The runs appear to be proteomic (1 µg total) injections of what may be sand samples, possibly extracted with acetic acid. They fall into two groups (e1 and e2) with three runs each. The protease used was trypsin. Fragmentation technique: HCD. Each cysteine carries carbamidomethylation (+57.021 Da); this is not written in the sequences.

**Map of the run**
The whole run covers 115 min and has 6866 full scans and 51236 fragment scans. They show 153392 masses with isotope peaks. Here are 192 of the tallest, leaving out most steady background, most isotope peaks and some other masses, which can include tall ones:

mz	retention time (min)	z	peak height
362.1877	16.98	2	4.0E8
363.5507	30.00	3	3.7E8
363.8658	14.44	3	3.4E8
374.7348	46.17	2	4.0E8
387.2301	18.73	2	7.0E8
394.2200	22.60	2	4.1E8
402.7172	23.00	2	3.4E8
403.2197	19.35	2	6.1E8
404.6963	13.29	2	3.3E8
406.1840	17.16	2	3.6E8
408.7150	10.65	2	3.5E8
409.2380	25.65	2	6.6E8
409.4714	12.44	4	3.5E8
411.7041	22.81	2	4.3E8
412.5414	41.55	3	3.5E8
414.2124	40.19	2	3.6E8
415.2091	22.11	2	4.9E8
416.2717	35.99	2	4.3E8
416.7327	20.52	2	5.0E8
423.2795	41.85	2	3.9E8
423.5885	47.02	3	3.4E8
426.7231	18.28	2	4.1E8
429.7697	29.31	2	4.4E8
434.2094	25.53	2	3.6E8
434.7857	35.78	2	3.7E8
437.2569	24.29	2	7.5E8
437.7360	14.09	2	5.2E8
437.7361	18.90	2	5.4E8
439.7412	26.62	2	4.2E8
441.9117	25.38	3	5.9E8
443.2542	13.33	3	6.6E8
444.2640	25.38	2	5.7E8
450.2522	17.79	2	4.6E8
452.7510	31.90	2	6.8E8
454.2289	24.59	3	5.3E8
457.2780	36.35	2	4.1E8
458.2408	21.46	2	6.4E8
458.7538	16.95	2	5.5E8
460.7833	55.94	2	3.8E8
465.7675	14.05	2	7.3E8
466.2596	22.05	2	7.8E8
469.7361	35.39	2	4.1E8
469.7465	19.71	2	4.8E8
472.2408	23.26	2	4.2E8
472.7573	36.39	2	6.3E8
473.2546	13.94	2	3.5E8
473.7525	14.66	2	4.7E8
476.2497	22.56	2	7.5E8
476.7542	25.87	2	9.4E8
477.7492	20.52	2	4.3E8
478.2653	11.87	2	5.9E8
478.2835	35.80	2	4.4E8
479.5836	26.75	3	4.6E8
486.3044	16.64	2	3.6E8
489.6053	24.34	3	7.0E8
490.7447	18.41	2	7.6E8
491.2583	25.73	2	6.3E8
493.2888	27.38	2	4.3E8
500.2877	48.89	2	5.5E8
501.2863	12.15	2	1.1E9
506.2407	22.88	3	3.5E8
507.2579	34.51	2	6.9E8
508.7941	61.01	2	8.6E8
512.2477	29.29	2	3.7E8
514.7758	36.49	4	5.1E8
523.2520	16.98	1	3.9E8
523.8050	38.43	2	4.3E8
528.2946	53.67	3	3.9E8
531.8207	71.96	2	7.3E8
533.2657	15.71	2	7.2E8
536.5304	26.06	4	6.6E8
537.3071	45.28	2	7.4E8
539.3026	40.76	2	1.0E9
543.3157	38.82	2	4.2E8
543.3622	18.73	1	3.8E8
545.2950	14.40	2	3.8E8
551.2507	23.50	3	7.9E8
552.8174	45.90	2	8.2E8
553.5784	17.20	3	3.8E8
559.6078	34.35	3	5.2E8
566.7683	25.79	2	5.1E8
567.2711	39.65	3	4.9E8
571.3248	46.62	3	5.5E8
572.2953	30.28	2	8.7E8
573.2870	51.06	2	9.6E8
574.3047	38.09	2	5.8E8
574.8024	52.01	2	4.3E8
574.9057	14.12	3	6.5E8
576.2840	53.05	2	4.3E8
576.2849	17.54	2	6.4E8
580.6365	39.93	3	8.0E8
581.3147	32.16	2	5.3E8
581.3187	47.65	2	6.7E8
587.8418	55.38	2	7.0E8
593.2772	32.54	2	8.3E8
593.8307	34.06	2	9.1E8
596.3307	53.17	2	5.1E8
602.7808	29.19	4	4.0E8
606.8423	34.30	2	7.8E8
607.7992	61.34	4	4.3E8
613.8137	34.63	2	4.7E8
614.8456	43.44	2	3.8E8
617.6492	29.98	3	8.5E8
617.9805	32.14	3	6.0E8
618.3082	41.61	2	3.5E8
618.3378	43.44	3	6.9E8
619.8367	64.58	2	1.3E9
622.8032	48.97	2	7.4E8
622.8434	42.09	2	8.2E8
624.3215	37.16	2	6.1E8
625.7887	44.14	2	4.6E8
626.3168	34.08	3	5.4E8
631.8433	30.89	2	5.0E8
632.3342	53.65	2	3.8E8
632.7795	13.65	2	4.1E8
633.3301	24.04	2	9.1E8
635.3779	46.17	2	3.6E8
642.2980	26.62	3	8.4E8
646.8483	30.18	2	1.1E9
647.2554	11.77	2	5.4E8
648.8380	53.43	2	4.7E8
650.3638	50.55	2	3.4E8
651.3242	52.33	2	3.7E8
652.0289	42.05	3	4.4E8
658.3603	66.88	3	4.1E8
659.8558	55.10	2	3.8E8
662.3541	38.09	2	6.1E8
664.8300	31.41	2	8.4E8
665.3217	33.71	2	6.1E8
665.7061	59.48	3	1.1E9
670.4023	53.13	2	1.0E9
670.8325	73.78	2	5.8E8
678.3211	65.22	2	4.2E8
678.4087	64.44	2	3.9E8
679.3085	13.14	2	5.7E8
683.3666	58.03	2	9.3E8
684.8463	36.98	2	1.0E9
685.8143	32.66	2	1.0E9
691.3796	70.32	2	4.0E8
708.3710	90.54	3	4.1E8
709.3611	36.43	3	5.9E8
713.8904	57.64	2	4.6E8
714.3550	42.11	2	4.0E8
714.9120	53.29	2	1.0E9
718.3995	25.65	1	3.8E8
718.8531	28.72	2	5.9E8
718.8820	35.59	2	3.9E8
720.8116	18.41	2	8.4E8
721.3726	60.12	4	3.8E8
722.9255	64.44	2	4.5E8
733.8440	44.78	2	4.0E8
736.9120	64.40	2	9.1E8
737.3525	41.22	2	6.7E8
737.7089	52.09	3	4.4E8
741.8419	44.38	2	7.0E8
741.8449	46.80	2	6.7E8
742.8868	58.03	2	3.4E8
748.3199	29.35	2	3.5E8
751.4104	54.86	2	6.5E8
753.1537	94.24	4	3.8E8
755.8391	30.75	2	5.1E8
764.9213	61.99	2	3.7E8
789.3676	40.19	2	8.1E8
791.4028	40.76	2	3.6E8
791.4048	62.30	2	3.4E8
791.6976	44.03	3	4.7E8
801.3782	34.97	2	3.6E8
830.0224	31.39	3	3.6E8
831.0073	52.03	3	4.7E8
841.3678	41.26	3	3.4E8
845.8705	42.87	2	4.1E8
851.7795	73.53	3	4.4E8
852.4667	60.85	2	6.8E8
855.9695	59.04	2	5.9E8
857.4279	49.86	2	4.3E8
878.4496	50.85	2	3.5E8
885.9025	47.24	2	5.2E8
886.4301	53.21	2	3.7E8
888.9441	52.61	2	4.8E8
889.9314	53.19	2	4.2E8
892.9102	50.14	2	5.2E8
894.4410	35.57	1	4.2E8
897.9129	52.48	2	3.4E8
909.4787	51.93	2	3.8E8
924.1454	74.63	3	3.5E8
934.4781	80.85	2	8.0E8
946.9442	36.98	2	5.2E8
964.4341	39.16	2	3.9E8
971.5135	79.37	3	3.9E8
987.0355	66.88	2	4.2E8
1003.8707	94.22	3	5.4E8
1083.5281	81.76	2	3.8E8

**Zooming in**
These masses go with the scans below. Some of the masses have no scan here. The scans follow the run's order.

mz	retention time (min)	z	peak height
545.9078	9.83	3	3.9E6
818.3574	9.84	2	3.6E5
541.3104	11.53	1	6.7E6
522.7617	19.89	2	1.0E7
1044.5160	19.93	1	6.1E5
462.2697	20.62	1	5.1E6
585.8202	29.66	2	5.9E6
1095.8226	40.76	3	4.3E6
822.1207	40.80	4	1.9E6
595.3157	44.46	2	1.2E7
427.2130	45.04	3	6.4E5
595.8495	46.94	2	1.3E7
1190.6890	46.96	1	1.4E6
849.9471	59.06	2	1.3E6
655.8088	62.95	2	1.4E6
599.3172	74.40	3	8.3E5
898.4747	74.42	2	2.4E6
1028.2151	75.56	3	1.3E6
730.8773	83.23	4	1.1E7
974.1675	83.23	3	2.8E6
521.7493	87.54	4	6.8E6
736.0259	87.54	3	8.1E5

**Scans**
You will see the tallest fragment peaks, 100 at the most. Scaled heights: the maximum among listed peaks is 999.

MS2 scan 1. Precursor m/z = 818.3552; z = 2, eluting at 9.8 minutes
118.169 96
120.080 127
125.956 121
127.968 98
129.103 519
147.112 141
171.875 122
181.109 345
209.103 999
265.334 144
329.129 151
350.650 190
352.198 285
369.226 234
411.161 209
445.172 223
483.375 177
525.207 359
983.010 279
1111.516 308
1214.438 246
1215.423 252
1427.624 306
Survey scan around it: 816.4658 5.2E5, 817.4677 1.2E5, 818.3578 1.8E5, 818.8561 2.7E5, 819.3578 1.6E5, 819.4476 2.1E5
Likeliest peptide: HASDNPSCSEEFKK
Assignment confidence: 90%
Fragment assignments:
  209.103 b(2)
  129.103 y(1)-H2O
  525.207 b(5)
  181.109 a(2)
  1111.516 y(9)
  1427.624 y(12)
  1214.438 b(11)
  411.161 b(4)
  147.112 y(1)
  120.080 immonium F

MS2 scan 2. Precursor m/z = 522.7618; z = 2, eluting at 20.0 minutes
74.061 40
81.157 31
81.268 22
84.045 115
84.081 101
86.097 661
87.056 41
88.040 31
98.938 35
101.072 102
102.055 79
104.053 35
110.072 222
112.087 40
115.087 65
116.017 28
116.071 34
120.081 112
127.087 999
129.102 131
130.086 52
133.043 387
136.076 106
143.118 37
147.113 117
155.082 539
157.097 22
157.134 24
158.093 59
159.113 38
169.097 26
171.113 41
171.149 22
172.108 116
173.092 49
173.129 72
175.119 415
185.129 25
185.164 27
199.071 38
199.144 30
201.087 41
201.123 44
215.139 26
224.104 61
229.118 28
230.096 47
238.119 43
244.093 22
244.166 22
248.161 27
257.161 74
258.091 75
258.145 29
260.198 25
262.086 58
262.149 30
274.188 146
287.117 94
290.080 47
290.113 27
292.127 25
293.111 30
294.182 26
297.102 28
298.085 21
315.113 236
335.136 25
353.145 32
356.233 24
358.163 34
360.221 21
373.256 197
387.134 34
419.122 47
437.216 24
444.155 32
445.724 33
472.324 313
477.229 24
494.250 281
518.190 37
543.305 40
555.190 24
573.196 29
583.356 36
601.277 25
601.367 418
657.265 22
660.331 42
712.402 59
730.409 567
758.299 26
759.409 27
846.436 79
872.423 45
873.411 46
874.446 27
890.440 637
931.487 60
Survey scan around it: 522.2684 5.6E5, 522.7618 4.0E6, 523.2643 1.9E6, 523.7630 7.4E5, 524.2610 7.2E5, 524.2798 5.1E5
Likeliest peptide: GPCEEVVVR
Assignment confidence: 99%
Fragment assignments:
  127.087 a(2)
  890.440 y(7)
  730.409 y(6)
  155.082 b(2)
  601.367 y(5)
  175.119 y(1)
  133.043 immonium C(cam)
  472.324 y(4)
  494.250 y(8)^2+
  315.113 b(3)
  373.256 y(3)
  274.188 y(2)
  84.045 immonium E-H2O
  287.117 a(3)
  102.055 immonium E
  258.091 internal PC
  257.161 y(2)-NH3
  712.402 y(6)-H2O
  158.093 y(1)-NH3
  262.086 internal CE-CO
  419.122 internal CEE
  230.096 internal PC-CO
  290.080 internal CE
  873.411 y(7)-NH3
  872.423 y(7)-H2O
  201.123 internal EV-CO
  112.087 immonium R-NH3
  518.190 internal CEEV
  583.356 y(5)-H2O
  358.163 internal EEV
  387.134 internal PCE
  445.724 y(7)^2+
  444.155 b(4)
  199.144 internal VV
  573.196 b(5)
  297.102 b(3)-H2O
  229.118 internal EV
  437.216 y(7)-NH3^2+
  555.190 b(5)-H2O
  356.233 y(3)-NH3
  171.149 internal VV-CO

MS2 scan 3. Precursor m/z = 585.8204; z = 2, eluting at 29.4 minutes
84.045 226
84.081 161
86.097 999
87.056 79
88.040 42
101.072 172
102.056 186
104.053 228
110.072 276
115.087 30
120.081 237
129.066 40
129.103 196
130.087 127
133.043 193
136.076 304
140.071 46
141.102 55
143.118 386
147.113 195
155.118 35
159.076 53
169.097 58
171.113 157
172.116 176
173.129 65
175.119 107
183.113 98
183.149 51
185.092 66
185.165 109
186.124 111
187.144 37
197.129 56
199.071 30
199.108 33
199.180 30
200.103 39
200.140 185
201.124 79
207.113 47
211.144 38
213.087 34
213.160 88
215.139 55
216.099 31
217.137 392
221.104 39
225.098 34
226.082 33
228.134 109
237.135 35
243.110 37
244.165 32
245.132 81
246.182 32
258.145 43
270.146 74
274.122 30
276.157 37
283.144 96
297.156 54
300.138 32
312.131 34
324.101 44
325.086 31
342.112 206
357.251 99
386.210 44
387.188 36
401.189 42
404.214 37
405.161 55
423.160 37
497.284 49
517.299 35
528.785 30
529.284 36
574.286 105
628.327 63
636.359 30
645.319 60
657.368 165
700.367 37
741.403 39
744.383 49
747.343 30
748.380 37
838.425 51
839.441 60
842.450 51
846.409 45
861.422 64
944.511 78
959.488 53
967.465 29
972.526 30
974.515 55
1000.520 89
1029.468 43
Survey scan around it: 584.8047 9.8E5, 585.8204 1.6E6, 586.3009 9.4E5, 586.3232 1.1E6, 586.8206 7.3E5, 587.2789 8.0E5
Likeliest peptide: GIGTTLMNHVK
Assignment confidence: 99%
Fragment assignments:
  86.097 immonium L/I
  143.118 a(2)
  110.072 immonium H
  104.053 immonium M
  129.103 y(1)-H2O
  147.113 y(1)
  200.140 a(3)
  84.081 immonium K-NH3
  171.113 b(2)
  130.087 y(1)-NH3
  228.134 b(3)
  1000.520 y(9)
  87.056 immonium N
  628.327 y(5)
  842.450 y(7)
  497.284 y(4)
  741.403 y(6)
  246.182 y(2)
Apparently also in the isolation window: TPAMIPASVQR/2 at m/z 585.82, with y(1) 175.119, b(2) 199.108, b(3) 270.146, b(4) 401.189, y(6) 657.368, y(9) 972.526

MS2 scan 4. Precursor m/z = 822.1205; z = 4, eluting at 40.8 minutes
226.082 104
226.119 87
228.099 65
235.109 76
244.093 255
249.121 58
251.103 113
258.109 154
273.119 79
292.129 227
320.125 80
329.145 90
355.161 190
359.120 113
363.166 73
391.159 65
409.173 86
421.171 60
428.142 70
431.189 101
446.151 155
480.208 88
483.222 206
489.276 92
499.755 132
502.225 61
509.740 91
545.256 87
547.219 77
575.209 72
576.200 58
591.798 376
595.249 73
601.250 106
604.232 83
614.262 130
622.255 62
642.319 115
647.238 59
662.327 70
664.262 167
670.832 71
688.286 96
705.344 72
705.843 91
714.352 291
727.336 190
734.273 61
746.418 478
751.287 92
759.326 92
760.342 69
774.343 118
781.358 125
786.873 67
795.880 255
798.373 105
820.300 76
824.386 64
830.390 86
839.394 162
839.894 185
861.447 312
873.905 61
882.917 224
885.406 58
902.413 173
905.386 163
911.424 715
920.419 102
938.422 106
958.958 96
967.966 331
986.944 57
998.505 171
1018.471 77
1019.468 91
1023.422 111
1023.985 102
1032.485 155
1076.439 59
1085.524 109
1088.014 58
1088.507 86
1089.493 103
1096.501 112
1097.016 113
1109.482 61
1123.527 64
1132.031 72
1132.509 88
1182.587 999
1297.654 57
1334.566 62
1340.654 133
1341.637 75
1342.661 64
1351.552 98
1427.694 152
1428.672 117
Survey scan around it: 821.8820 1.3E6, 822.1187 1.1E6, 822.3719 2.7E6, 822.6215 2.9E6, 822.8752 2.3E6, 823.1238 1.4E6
Likeliest peptide: NEDSFASSGQAQELGSSYSGTPSHDGTVNSLR
Assignment confidence: 99%
Fragment assignments:
  1182.587 y(11)
  911.424 y(18)^2+
  746.418 y(7)
  591.798 y(11)^2+
  967.966 y(19)^2+
  861.447 y(8)
  714.352 y(14)^2+
  795.880 y(15)^2+
  244.093 b(2)
  882.917 y(17)^2+
  839.894 y(16)^2+ isotope
  902.413 y(18)-H2O^2+
  998.505 y(9)
  664.262 b(6)
  839.394 y(16)^2+
  446.151 b(4)
  1032.485 y(20)^2+
  258.109 internal QE
  1427.694 y(14)
  1340.654 y(13)
  499.755 y(9)^2+
  642.319 y(12)^2+
  251.103 internal SY
  359.120 b(3)
  1096.501 y(21)^2+
  1085.524 y(10)
  226.082 b(2)-H2O
  1023.985 y(20)-NH3^2+
  1351.552 b(13)
  958.958 y(19)-H2O^2+
  751.287 b(7)
  489.276 y(4)
  705.843 y(14)-NH3^2+
  329.145 internal AQE
  1088.507 y(21)-NH3^2+ isotope
  409.173 internal YSGT
  830.390 y(16)-H2O^2+
  273.119 internal SGQ
  235.109 internal SF
  820.300 b(8)-H2O
  595.249 internal PSHDGT
  705.344 y(14)-H2O^2+
  575.209 b(5)-H2O
  1132.031 y(22)^2+
  670.832 y(13)^2+
  662.327 y(13)-NH3^2+
  428.142 b(4)-H2O
  786.873 y(15)-H2O^2+
  1123.527 y(22)-NH3^2+
  873.905 y(17)-H2O^2+
  734.273 b(7)-NH3
  421.171 internal DSFA
  1076.439 b(11)-H2O
  647.238 b(6)-NH3
  1088.014 y(21)-NH3^2+
  576.200 b(5)-NH3

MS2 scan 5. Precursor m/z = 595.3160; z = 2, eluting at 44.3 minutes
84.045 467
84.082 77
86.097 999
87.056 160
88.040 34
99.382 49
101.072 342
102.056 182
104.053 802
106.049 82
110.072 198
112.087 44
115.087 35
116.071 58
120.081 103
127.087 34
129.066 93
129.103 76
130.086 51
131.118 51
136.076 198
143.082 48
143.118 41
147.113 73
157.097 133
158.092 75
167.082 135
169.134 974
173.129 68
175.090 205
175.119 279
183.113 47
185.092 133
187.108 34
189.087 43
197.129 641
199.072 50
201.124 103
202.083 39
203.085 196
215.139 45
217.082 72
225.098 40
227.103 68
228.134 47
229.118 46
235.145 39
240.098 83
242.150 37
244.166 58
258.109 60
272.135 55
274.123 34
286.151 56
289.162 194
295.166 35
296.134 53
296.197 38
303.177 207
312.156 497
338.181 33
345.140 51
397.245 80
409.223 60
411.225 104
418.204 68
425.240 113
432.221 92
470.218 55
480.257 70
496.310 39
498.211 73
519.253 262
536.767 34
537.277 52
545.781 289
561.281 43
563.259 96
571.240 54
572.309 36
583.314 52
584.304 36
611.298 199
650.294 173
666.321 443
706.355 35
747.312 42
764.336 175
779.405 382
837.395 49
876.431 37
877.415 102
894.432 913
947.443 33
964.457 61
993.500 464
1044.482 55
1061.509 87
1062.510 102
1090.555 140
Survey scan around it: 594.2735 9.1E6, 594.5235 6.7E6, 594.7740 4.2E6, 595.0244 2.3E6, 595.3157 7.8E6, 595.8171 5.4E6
Likeliest peptide: VPVDLFTENR
Assignment confidence: 99%
Fragment assignments:
  86.097 immonium L/I
  169.134 a(2)
  894.432 y(7)
  197.129 b(2)
  312.156 internal PVD
  84.045 immonium E-H2O
  993.500 y(8)
  666.321 y(5)
  779.405 y(6)
  545.781 y(9)^2+
  175.119 y(1)
  519.253 y(4)
  289.162 y(2)
  102.056 immonium E
  87.056 immonium N
  1090.555 y(9)
  425.240 internal PVDL
  411.225 b(4)
  120.081 immonium F
  201.124 internal DL-CO
  158.092 y(1)-NH3
  418.204 y(3)
  272.135 y(2)-NH3
  345.140 internal TEN
  229.118 internal DL
  112.087 immonium R-NH3
  296.197 b(3)
  572.309 internal PVDLF
  88.040 immonium D
Apparently also in the isolation window: MAASHLPESEQMPSLNSMEQR/4 at m/z 594.02, with b(2) 203.085, b(3) 274.123, y(2) 303.177, y(3) 432.221, b(5) 498.211, y(4) 563.259, b(6) 611.298, y(5) 650.294, y(6) 764.336, b(8) 837.395, y(7) 877.415, y(8) 964.457, y(9) 1061.509

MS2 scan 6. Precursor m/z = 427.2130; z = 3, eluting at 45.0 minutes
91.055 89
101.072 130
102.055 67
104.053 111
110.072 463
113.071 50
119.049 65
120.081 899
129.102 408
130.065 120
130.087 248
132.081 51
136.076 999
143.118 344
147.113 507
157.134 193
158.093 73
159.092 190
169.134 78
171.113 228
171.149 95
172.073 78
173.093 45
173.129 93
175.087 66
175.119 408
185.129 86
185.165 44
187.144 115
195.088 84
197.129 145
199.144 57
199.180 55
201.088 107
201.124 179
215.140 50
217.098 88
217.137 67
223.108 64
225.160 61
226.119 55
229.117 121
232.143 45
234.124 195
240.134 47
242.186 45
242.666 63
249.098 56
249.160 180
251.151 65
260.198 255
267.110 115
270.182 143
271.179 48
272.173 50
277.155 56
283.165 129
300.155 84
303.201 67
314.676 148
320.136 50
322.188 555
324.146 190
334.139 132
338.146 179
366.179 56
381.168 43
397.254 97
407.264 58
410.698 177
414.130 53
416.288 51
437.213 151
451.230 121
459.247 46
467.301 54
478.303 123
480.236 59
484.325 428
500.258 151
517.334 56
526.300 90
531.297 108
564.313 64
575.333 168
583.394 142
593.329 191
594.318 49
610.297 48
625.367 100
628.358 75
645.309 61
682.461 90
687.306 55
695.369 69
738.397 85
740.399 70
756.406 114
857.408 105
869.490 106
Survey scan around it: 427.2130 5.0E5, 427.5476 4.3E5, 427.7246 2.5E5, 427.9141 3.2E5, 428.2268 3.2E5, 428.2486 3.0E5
Likeliest peptide: VWHGLSYDFR
Assignment confidence: 85%
Fragment assignments:
  136.076 immonium Y
  120.081 immonium F
  322.188 y(2)
  110.072 immonium H
  175.119 y(1)
  593.329 b(5)
  159.092 immonium W
  437.213 y(3)
  857.408 y(7)
  158.093 y(1)-NH3
  480.236 b(4)
  687.306 y(5)
  381.168 internal WHG
Apparently also in the isolation window: GLVVPVIR/2 at m/z 426.79, with b(2) 171.113, b(3) 270.182, y(4) 484.325, y(5) 583.394, y(6) 682.461

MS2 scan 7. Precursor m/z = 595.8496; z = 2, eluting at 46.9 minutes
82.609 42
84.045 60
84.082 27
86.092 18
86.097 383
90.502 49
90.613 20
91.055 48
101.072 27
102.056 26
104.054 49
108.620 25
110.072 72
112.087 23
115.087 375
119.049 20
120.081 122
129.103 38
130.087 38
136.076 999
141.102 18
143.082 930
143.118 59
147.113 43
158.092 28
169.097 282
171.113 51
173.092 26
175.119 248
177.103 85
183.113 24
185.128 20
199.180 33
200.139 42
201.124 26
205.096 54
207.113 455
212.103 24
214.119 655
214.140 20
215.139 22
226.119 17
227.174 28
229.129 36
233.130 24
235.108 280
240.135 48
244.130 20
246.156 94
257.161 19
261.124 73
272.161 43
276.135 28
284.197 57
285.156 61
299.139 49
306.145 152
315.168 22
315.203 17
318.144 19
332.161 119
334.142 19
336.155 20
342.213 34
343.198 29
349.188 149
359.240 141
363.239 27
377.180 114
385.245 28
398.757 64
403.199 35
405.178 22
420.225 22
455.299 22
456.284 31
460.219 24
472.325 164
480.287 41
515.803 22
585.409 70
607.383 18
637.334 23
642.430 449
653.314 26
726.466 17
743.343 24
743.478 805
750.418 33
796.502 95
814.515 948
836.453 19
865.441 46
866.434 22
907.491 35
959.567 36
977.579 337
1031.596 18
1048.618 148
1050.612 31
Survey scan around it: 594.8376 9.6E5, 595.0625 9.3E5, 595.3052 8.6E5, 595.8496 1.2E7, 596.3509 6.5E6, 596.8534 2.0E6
Likeliest peptide: AAAYATGLLLAR
Assignment confidence: 99%
Fragment assignments:
  136.076 immonium Y
  814.515 y(8)
  143.082 b(2)
  743.478 y(7)
  214.119 b(3)
  207.113 internal AY-CO
  642.430 y(6)
  86.097 immonium L/I
  115.087 a(2)
  977.579 y(9)
  235.108 internal AY
  175.119 y(1)
  472.325 y(4)
  306.145 internal AAY
  349.188 a(4)
  1048.618 y(10)
  359.240 y(3)
  377.180 b(4)
  796.502 y(8)-H2O
  246.156 y(2)
  585.409 y(5)
  398.757 y(8)-H2O^2+
  143.118 internal GL-CO
  284.197 internal GLL
  171.113 internal GL
  272.161 internal TGL
  480.287 y(9)-H2O^2+
  229.129 y(2)-NH3
  959.567 y(9)-H2O
  342.213 y(3)-NH3
  199.180 internal LL-CO
  343.198 internal ATGL
  158.092 y(1)-NH3
  227.174 internal LL
  385.245 internal TGLL
  363.239 y(7)-H2O^2+
  173.092 internal AT
  112.087 immonium R-NH3
  515.803 y(10)-H2O^2+
  455.299 y(4)-NH3
  336.155 internal YAT
  185.128 internal LA
  318.144 internal YAT-H2O
  1031.596 y(10)-NH3

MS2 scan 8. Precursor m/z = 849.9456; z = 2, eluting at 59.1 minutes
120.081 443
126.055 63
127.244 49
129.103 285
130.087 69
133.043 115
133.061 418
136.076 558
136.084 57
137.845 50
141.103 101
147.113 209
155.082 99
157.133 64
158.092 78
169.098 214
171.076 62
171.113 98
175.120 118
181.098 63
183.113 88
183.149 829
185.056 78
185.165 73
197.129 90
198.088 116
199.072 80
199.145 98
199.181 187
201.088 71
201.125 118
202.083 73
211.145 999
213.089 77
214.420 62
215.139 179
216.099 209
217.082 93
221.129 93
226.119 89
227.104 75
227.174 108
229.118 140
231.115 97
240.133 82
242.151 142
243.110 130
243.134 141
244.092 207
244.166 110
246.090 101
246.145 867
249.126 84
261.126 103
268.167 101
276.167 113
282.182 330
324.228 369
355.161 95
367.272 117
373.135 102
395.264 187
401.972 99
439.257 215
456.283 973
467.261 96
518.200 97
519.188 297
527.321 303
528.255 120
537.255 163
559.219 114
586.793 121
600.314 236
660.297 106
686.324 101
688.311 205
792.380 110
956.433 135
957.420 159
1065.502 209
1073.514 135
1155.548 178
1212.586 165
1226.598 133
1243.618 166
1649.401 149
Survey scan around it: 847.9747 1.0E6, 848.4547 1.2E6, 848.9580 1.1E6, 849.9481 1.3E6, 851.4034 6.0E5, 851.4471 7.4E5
Likeliest peptide: GVNSCGLANTVVAPIIN
Assignment confidence: 90%
Fragment assignments:
  456.283 y(4)
  246.145 y(2)
  133.061 y(1)
  324.228 internal PII
  282.182 internal API
  527.321 y(5)
  129.103 a(2)
  439.257 y(4)-NH3
  688.311 b(7)
  395.264 internal APII
  1155.548 b(12)-NH3
  1243.618 b(13)
  957.420 b(10)-NH3
  242.151 internal GLA
  229.118 y(2)-NH3
  1073.514 b(11)
  956.433 b(10)-H2O
  1226.598 b(13)-NH3
  133.043 immonium C(cam)
  268.167 internal VAP
  518.200 b(5)

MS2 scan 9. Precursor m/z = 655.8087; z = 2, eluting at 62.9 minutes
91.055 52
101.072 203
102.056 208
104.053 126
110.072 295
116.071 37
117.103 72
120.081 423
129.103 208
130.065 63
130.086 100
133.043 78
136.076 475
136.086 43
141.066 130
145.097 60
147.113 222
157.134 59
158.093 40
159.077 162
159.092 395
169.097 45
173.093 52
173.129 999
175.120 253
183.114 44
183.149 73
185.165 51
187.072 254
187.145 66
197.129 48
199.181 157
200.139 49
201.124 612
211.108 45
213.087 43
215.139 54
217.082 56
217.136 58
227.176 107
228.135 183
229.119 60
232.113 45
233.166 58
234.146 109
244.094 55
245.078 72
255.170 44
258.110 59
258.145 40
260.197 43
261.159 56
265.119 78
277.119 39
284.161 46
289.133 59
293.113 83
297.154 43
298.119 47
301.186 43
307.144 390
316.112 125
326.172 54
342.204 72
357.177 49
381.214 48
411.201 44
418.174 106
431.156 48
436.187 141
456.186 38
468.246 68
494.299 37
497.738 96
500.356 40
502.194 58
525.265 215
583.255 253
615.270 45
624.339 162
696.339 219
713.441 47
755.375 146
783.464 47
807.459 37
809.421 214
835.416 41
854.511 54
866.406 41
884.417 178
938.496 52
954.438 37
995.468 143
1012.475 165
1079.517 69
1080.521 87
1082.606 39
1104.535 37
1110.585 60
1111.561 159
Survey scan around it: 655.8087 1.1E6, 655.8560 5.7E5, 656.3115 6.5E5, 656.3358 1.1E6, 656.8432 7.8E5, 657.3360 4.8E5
Likeliest peptide: ADEWLLFECK
Assignment confidence: 99%
Fragment assignments:
  120.081 immonium F
  159.092 immonium W
  307.144 y(2)
  187.072 b(2)
  583.255 y(4)
  147.113 y(1)
  696.339 y(5)
  809.421 y(6)
  102.056 immonium E
  129.103 y(1)-H2O
  159.077 a(2)
  436.187 y(3)
  316.112 b(3)
  418.174 y(3)-H2O
  130.086 y(1)-NH3
  133.043 immonium C(cam)
  289.133 y(2)-H2O
  502.194 b(4)
  431.156 internal DEW

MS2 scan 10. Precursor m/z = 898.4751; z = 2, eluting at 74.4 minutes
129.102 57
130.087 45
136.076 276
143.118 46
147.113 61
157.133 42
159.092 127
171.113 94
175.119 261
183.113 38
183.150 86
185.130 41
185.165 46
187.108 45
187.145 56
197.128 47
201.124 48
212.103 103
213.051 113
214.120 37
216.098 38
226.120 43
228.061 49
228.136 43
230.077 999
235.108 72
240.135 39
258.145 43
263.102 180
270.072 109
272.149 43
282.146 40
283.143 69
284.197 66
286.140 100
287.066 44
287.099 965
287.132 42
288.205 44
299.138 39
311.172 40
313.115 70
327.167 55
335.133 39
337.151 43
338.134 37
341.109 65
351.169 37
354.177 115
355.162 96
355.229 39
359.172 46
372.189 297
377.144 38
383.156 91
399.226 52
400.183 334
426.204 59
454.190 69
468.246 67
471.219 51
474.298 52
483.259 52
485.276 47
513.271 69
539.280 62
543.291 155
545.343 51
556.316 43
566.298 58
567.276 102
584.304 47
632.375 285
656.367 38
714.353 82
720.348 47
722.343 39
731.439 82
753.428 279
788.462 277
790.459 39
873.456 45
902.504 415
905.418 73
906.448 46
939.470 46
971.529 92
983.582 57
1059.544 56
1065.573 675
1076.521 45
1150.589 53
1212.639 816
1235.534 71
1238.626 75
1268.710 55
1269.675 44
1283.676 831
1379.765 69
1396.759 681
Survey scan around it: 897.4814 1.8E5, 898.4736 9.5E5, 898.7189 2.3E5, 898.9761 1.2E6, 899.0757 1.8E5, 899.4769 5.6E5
Likeliest peptide: NDGILAFYNGVSASVLR
Assignment confidence: 99%
Fragment assignments:
  230.077 b(2)
  287.099 b(3)
  1283.676 y(12)
  1212.639 y(11)
  1396.759 y(13)
  1065.573 y(10)
  902.504 y(9)
  400.183 b(4)
  372.189 a(4)
  632.375 y(6)
  788.462 y(8)
  136.076 immonium Y
  175.119 y(1)
  213.051 b(2)-NH3
  270.072 b(3)-NH3
  567.276 b(6)-NH3
  286.140 internal DGI
  171.113 internal GI
  383.156 b(4)-NH3
  731.439 y(7)
  714.353 b(7)-NH3
  513.271 b(5)
  284.197 internal GIL
  566.298 b(6)-H2O
  399.226 internal DGIL
  474.298 y(4)
  545.343 y(5)
  584.304 b(6)
  485.276 a(5)
  143.118 internal GI-CO
  187.108 internal VS
  288.205 y(2)
  258.145 internal VSA
  157.133 internal LA-CO
  185.130 internal LA
  335.133 internal YNG
  240.135 internal VSA-H2O

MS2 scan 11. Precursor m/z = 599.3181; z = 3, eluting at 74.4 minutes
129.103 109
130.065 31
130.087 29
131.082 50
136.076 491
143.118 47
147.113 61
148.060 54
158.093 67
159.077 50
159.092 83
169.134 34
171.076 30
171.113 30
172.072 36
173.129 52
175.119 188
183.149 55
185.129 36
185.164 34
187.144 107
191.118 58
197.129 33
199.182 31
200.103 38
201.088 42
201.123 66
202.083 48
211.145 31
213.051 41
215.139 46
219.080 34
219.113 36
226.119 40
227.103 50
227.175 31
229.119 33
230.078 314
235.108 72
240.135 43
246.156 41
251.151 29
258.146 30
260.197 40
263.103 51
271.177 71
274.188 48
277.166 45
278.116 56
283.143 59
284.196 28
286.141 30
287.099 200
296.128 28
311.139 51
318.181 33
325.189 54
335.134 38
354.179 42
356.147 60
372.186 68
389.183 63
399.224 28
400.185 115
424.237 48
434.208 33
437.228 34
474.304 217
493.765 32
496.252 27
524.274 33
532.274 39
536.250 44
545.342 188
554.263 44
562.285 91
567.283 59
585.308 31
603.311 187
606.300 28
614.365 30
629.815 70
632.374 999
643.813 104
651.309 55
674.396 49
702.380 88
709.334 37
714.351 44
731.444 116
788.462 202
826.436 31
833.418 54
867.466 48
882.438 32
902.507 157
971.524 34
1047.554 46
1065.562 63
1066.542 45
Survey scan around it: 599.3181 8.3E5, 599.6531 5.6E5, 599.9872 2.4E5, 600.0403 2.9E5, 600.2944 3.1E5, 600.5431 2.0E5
The same neutral mass as scan 10, in a different charge state and at about the same time. The peaks in common include that scan's y(1), y(4), y(5), y(6), y(7), y(8), y(9) and y(10).
Likeliest peptide: NDGILAFYNGVSASVLR
Assignment confidence: 99%
Fragment assignments:
  632.374 y(6)
  136.076 immonium Y
  230.078 b(2)
  474.304 y(4)
  788.462 y(8)
  287.099 b(3)
  175.119 y(1)
  545.342 y(5)
  902.507 y(9)
  731.444 y(7)
  400.185 b(4)
  271.177 y(2)-NH3
  372.186 a(4)
  158.093 y(1)-NH3
  1065.562 y(10)
  567.283 b(6)-NH3
  283.143 internal FY-CO
  191.118 internal AF-CO
  278.116 internal YN
  311.139 internal FY
  131.082 internal SA-CO
  159.077 internal SA
  202.083 a(2)
  143.118 internal GI-CO
  1047.554 y(10)-H2O
  714.351 b(7)-NH3
  240.135 internal VSA-H2O
  213.051 b(2)-NH3
  335.134 internal YNG
  172.072 internal NG
  219.113 internal AF
  185.129 internal LA
  199.182 internal IL-CO
  227.175 internal IL
  614.365 y(6)-H2O
  286.141 internal DGI
  171.113 internal GI
  258.146 internal VSA
  284.196 internal GIL
  399.224 internal DGIL

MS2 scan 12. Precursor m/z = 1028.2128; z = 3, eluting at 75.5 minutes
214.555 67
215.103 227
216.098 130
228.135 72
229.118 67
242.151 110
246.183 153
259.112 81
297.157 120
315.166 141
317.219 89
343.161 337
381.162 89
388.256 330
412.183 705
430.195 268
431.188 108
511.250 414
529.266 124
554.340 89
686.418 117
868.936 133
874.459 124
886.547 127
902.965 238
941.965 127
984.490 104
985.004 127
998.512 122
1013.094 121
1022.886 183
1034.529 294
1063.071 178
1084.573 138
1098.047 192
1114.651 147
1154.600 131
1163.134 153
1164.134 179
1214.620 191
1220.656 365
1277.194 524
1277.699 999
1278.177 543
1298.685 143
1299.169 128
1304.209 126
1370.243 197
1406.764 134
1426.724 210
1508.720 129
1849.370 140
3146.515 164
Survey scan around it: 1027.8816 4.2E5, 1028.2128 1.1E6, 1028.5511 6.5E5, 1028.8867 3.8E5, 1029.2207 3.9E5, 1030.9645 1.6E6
Likeliest peptide: DVQSVLDTVTRPDHLQYVESLQAVAAVK with an M+1 precursor
Assignment confidence: 99%
Fragment assignments:
  1277.699 y(12)
  412.183 b(4)-H2O
  1277.194 y(23)^2+
  511.250 b(5)-H2O
  1220.656 y(22)^2+
  343.161 b(3)
  388.256 y(4)
  430.195 b(4)
  902.965 b(16)^2+
  215.103 b(2)
  1426.724 b(13)
  1370.243 y(25)^2+
  1214.620 b(11)
  1063.071 y(19)^2+
  246.183 y(2)
  1163.134 y(21)^2+
  1114.651 y(11)
  315.166 a(3)
  1154.600 y(21)-NH3^2+
  216.098 internal QS
  886.547 y(9)
  529.266 b(5)
  686.418 y(7)
  242.151 internal LQ
  984.490 b(17)^2+
  317.219 y(3)
  228.135 internal VQ
  229.118 internal LD

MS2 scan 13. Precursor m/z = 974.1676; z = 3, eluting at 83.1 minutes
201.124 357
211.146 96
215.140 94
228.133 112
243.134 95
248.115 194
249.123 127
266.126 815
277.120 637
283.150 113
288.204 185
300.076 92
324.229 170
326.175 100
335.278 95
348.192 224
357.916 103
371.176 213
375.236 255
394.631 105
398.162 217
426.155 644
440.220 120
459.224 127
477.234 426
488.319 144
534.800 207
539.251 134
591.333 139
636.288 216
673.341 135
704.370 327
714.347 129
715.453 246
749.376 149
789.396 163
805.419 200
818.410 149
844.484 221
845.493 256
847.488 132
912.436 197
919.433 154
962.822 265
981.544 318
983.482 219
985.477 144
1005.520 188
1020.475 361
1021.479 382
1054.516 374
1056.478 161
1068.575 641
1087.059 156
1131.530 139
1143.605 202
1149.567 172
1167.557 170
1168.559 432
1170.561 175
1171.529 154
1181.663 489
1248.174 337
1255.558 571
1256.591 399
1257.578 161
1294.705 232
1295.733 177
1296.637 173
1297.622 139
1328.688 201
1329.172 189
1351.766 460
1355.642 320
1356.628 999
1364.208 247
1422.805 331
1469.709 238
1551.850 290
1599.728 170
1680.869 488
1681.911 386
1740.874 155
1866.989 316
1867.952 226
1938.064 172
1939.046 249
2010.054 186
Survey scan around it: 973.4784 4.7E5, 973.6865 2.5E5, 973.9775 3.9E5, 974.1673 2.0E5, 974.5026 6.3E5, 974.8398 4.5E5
Likeliest peptide: GHACPILYAAWEEAGLLSHEQVLSLR
Assignment confidence: 99%
Fragment assignments:
  266.126 b(3)
  426.155 b(4)
  1068.575 y(9)
  1181.663 y(10)
  1680.869 y(15)
  1351.766 y(12)
  1054.516 b(10)
  1248.174 y(22)^2+
  1422.805 y(13)
  981.544 y(8)
  1866.989 y(16)
  1551.850 y(14)
  375.236 y(3)
  715.453 y(6)
  844.484 y(7)
  983.482 b(9)
  398.162 a(4)
  636.288 b(6)
  371.176 internal CPI
  534.800 y(9)^2+
  912.436 b(8)
  248.115 b(3)-H2O
  288.204 y(2)
  324.229 internal PIL
  1167.557 b(21)^2+
  749.376 b(7)
  488.319 y(4)
  591.333 y(10)^2+
Apparently also in the isolation window: SIFEITSFTDELCNLR/2 at m/z 972.97, with b(2) 201.124, b(3) 348.192, b(4) 477.234, y(7) 919.433, y(8) 1020.475

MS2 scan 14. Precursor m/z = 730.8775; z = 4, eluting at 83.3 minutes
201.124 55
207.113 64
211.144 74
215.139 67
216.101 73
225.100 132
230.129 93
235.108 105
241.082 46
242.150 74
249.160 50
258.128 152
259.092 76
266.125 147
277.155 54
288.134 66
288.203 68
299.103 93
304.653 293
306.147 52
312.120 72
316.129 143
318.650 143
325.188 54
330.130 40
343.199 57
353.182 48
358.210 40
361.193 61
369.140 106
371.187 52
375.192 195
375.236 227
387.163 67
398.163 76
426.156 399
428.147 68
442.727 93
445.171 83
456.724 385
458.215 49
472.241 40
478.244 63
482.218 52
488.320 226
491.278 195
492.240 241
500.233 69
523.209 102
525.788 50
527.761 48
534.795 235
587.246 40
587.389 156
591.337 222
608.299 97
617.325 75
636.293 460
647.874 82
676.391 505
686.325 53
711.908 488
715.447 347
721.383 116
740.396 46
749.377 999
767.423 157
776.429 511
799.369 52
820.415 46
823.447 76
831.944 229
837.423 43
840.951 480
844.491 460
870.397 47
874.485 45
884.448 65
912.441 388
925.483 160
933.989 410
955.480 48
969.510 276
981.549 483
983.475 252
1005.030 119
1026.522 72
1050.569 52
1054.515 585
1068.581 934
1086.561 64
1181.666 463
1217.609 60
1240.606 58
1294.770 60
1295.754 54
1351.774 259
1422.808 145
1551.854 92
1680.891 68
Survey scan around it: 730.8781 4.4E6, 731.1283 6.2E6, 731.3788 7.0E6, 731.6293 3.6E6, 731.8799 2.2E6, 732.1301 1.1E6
The same neutral mass as scan 13, at another charge and at about the same time. Shared peaks include that scan's y(9), y(9)^2+, y(10), y(10)^2+, y(12), y(13), y(14) and y(15).
Likeliest peptide: GHACPILYAAWEEAGLLSHEQVLSLR
Assignment confidence: 99%
Fragment assignments:
  749.377 b(7)
  1068.581 y(9)
  1054.515 b(10)
  776.429 y(14)^2+
  676.391 y(12)^2+
  711.908 y(13)^2+
  981.549 y(8)
  840.951 y(15)^2+
  1181.666 y(10)
  636.293 b(6)
  844.491 y(7)
  933.989 y(16)^2+
  426.156 b(4)
  912.441 b(8)
  456.724 b(8)^2+
  715.447 y(6)
  969.510 y(17)^2+
  1351.774 y(12)
  983.475 b(9)
  492.240 b(9)^2+
  534.795 y(9)^2+
  831.944 y(15)-H2O^2+
  375.236 y(3)
  488.320 y(4)
  591.337 y(10)^2+
  375.192 b(7)^2+
  491.278 y(8)^2+
  925.483 y(16)-NH3^2+
  767.423 y(14)-H2O^2+
  587.389 y(5)
  266.125 b(3)
  1422.808 y(13)
  316.129 internal WE
  318.650 b(6)^2+
  225.100 internal SH
  1005.030 y(18)^2+
  721.383 a(7)
  235.108 internal YA
  523.209 b(5)
  608.299 a(6)
  1551.854 y(14)
  445.171 internal WEE
  647.874 y(11)^2+
  259.092 internal EE
  398.163 a(4)
  211.144 internal PI
  242.150 internal AGL
  1026.522 a(10)
  312.120 internal EEA-H2O
  1680.891 y(15)
  288.203 y(2)
  288.134 internal WE-CO
  884.448 a(8)
  207.113 internal YA-CO
  1086.561 y(19)^2+
  201.124 internal LS
  277.155 internal LY
  1050.569 y(9)-H2O
  306.147 internal YAA
  525.788 y(9)-H2O^2+
  249.160 internal LY-CO
  527.761 b(10)^2+
  955.480 a(9)
  241.082 internal EE-H2O
  330.130 internal EEA
  358.210 y(3)-NH3

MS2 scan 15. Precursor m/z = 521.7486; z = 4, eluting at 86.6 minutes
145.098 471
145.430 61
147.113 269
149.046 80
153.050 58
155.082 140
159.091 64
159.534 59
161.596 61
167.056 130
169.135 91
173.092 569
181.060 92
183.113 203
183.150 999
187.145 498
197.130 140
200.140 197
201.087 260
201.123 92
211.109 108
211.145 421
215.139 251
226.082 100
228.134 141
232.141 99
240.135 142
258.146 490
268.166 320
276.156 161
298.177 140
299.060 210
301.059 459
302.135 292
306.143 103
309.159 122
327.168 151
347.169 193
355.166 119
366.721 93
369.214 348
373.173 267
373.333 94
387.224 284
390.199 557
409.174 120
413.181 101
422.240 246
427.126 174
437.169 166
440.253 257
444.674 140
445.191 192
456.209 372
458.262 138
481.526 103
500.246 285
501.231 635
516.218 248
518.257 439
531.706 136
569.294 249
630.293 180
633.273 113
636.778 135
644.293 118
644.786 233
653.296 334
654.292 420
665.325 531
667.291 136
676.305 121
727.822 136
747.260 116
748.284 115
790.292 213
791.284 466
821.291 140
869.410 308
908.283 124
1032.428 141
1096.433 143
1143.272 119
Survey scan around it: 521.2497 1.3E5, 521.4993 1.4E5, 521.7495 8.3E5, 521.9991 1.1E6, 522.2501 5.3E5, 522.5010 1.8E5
Likeliest peptide: unknown

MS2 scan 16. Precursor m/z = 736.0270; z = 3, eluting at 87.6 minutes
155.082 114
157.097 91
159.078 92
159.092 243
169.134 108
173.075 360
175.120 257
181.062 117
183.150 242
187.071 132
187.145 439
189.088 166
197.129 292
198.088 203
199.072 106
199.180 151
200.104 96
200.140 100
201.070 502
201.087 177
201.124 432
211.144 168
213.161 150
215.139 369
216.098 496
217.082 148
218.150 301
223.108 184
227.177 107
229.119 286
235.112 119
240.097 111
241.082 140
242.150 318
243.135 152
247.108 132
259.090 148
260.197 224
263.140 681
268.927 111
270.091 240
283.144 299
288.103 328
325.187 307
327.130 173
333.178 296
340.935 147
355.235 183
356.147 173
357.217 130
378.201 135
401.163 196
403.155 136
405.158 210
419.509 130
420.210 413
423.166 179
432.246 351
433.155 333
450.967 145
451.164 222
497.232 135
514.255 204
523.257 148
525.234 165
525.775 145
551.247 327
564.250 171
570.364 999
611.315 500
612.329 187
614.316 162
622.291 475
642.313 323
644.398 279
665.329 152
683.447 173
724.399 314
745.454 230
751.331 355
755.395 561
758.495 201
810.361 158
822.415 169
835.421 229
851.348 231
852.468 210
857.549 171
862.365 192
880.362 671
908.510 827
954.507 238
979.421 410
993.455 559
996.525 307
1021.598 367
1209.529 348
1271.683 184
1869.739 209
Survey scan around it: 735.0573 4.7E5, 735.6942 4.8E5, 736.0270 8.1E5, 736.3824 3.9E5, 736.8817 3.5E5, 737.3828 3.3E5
Likeliest peptide: VEGDLQLLQSEIEEAMSDAK with an M+1 precursor
Assignment confidence: 99%
Fragment assignments:
  880.362 y(8)
  755.395 b(7)
  993.455 y(9)
  622.291 y(6)
  201.124 a(2)
  420.210 y(4)
  751.331 y(7)
  1209.529 y(11)
  551.247 y(5)
  642.313 b(6)
  996.525 b(9)
  218.150 y(2)
  333.178 y(3)
  229.119 b(2)
  514.255 b(5)
  401.163 b(4)
  862.365 y(8)-H2O
  355.235 internal LQL
  614.316 a(6)
  497.232 y(9)^2+
  200.140 y(2)-H2O

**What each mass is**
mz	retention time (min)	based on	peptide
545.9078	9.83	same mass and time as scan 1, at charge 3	HASDNPSCSEEFKK
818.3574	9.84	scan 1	HASDNPSCSEEFKK
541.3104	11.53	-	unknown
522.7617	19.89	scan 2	GPCEEVVVR
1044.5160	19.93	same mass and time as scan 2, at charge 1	GPCEEVVVR
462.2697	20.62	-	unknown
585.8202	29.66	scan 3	GIGTTLMNHVK
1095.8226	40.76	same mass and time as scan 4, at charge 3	NEDSFASSGQAQELGSSYSGTPSHDGTVNSLR
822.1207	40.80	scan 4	NEDSFASSGQAQELGSSYSGTPSHDGTVNSLR
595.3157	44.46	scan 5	VPVDLFTENR
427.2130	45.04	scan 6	VWHGLSYDFR
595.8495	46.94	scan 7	AAAYATGLLLAR
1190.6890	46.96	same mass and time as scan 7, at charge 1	AAAYATGLLLAR
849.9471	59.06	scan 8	GVNSCGLANTVVAPIIN
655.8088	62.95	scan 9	ADEWLLFECK
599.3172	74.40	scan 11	NDGILAFYNGVSASVLR
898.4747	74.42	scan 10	NDGILAFYNGVSASVLR
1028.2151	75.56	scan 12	DVQSVLDTVTRPDHLQYVESLQAVAAVK with an M+1 precursor
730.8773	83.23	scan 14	GHACPILYAAWEEAGLLSHEQVLSLR
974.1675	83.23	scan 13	GHACPILYAAWEEAGLLSHEQVLSLR
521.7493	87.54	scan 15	unknown
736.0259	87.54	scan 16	VEGDLQLLQSEIEEAMSDAK with an M+1 precursor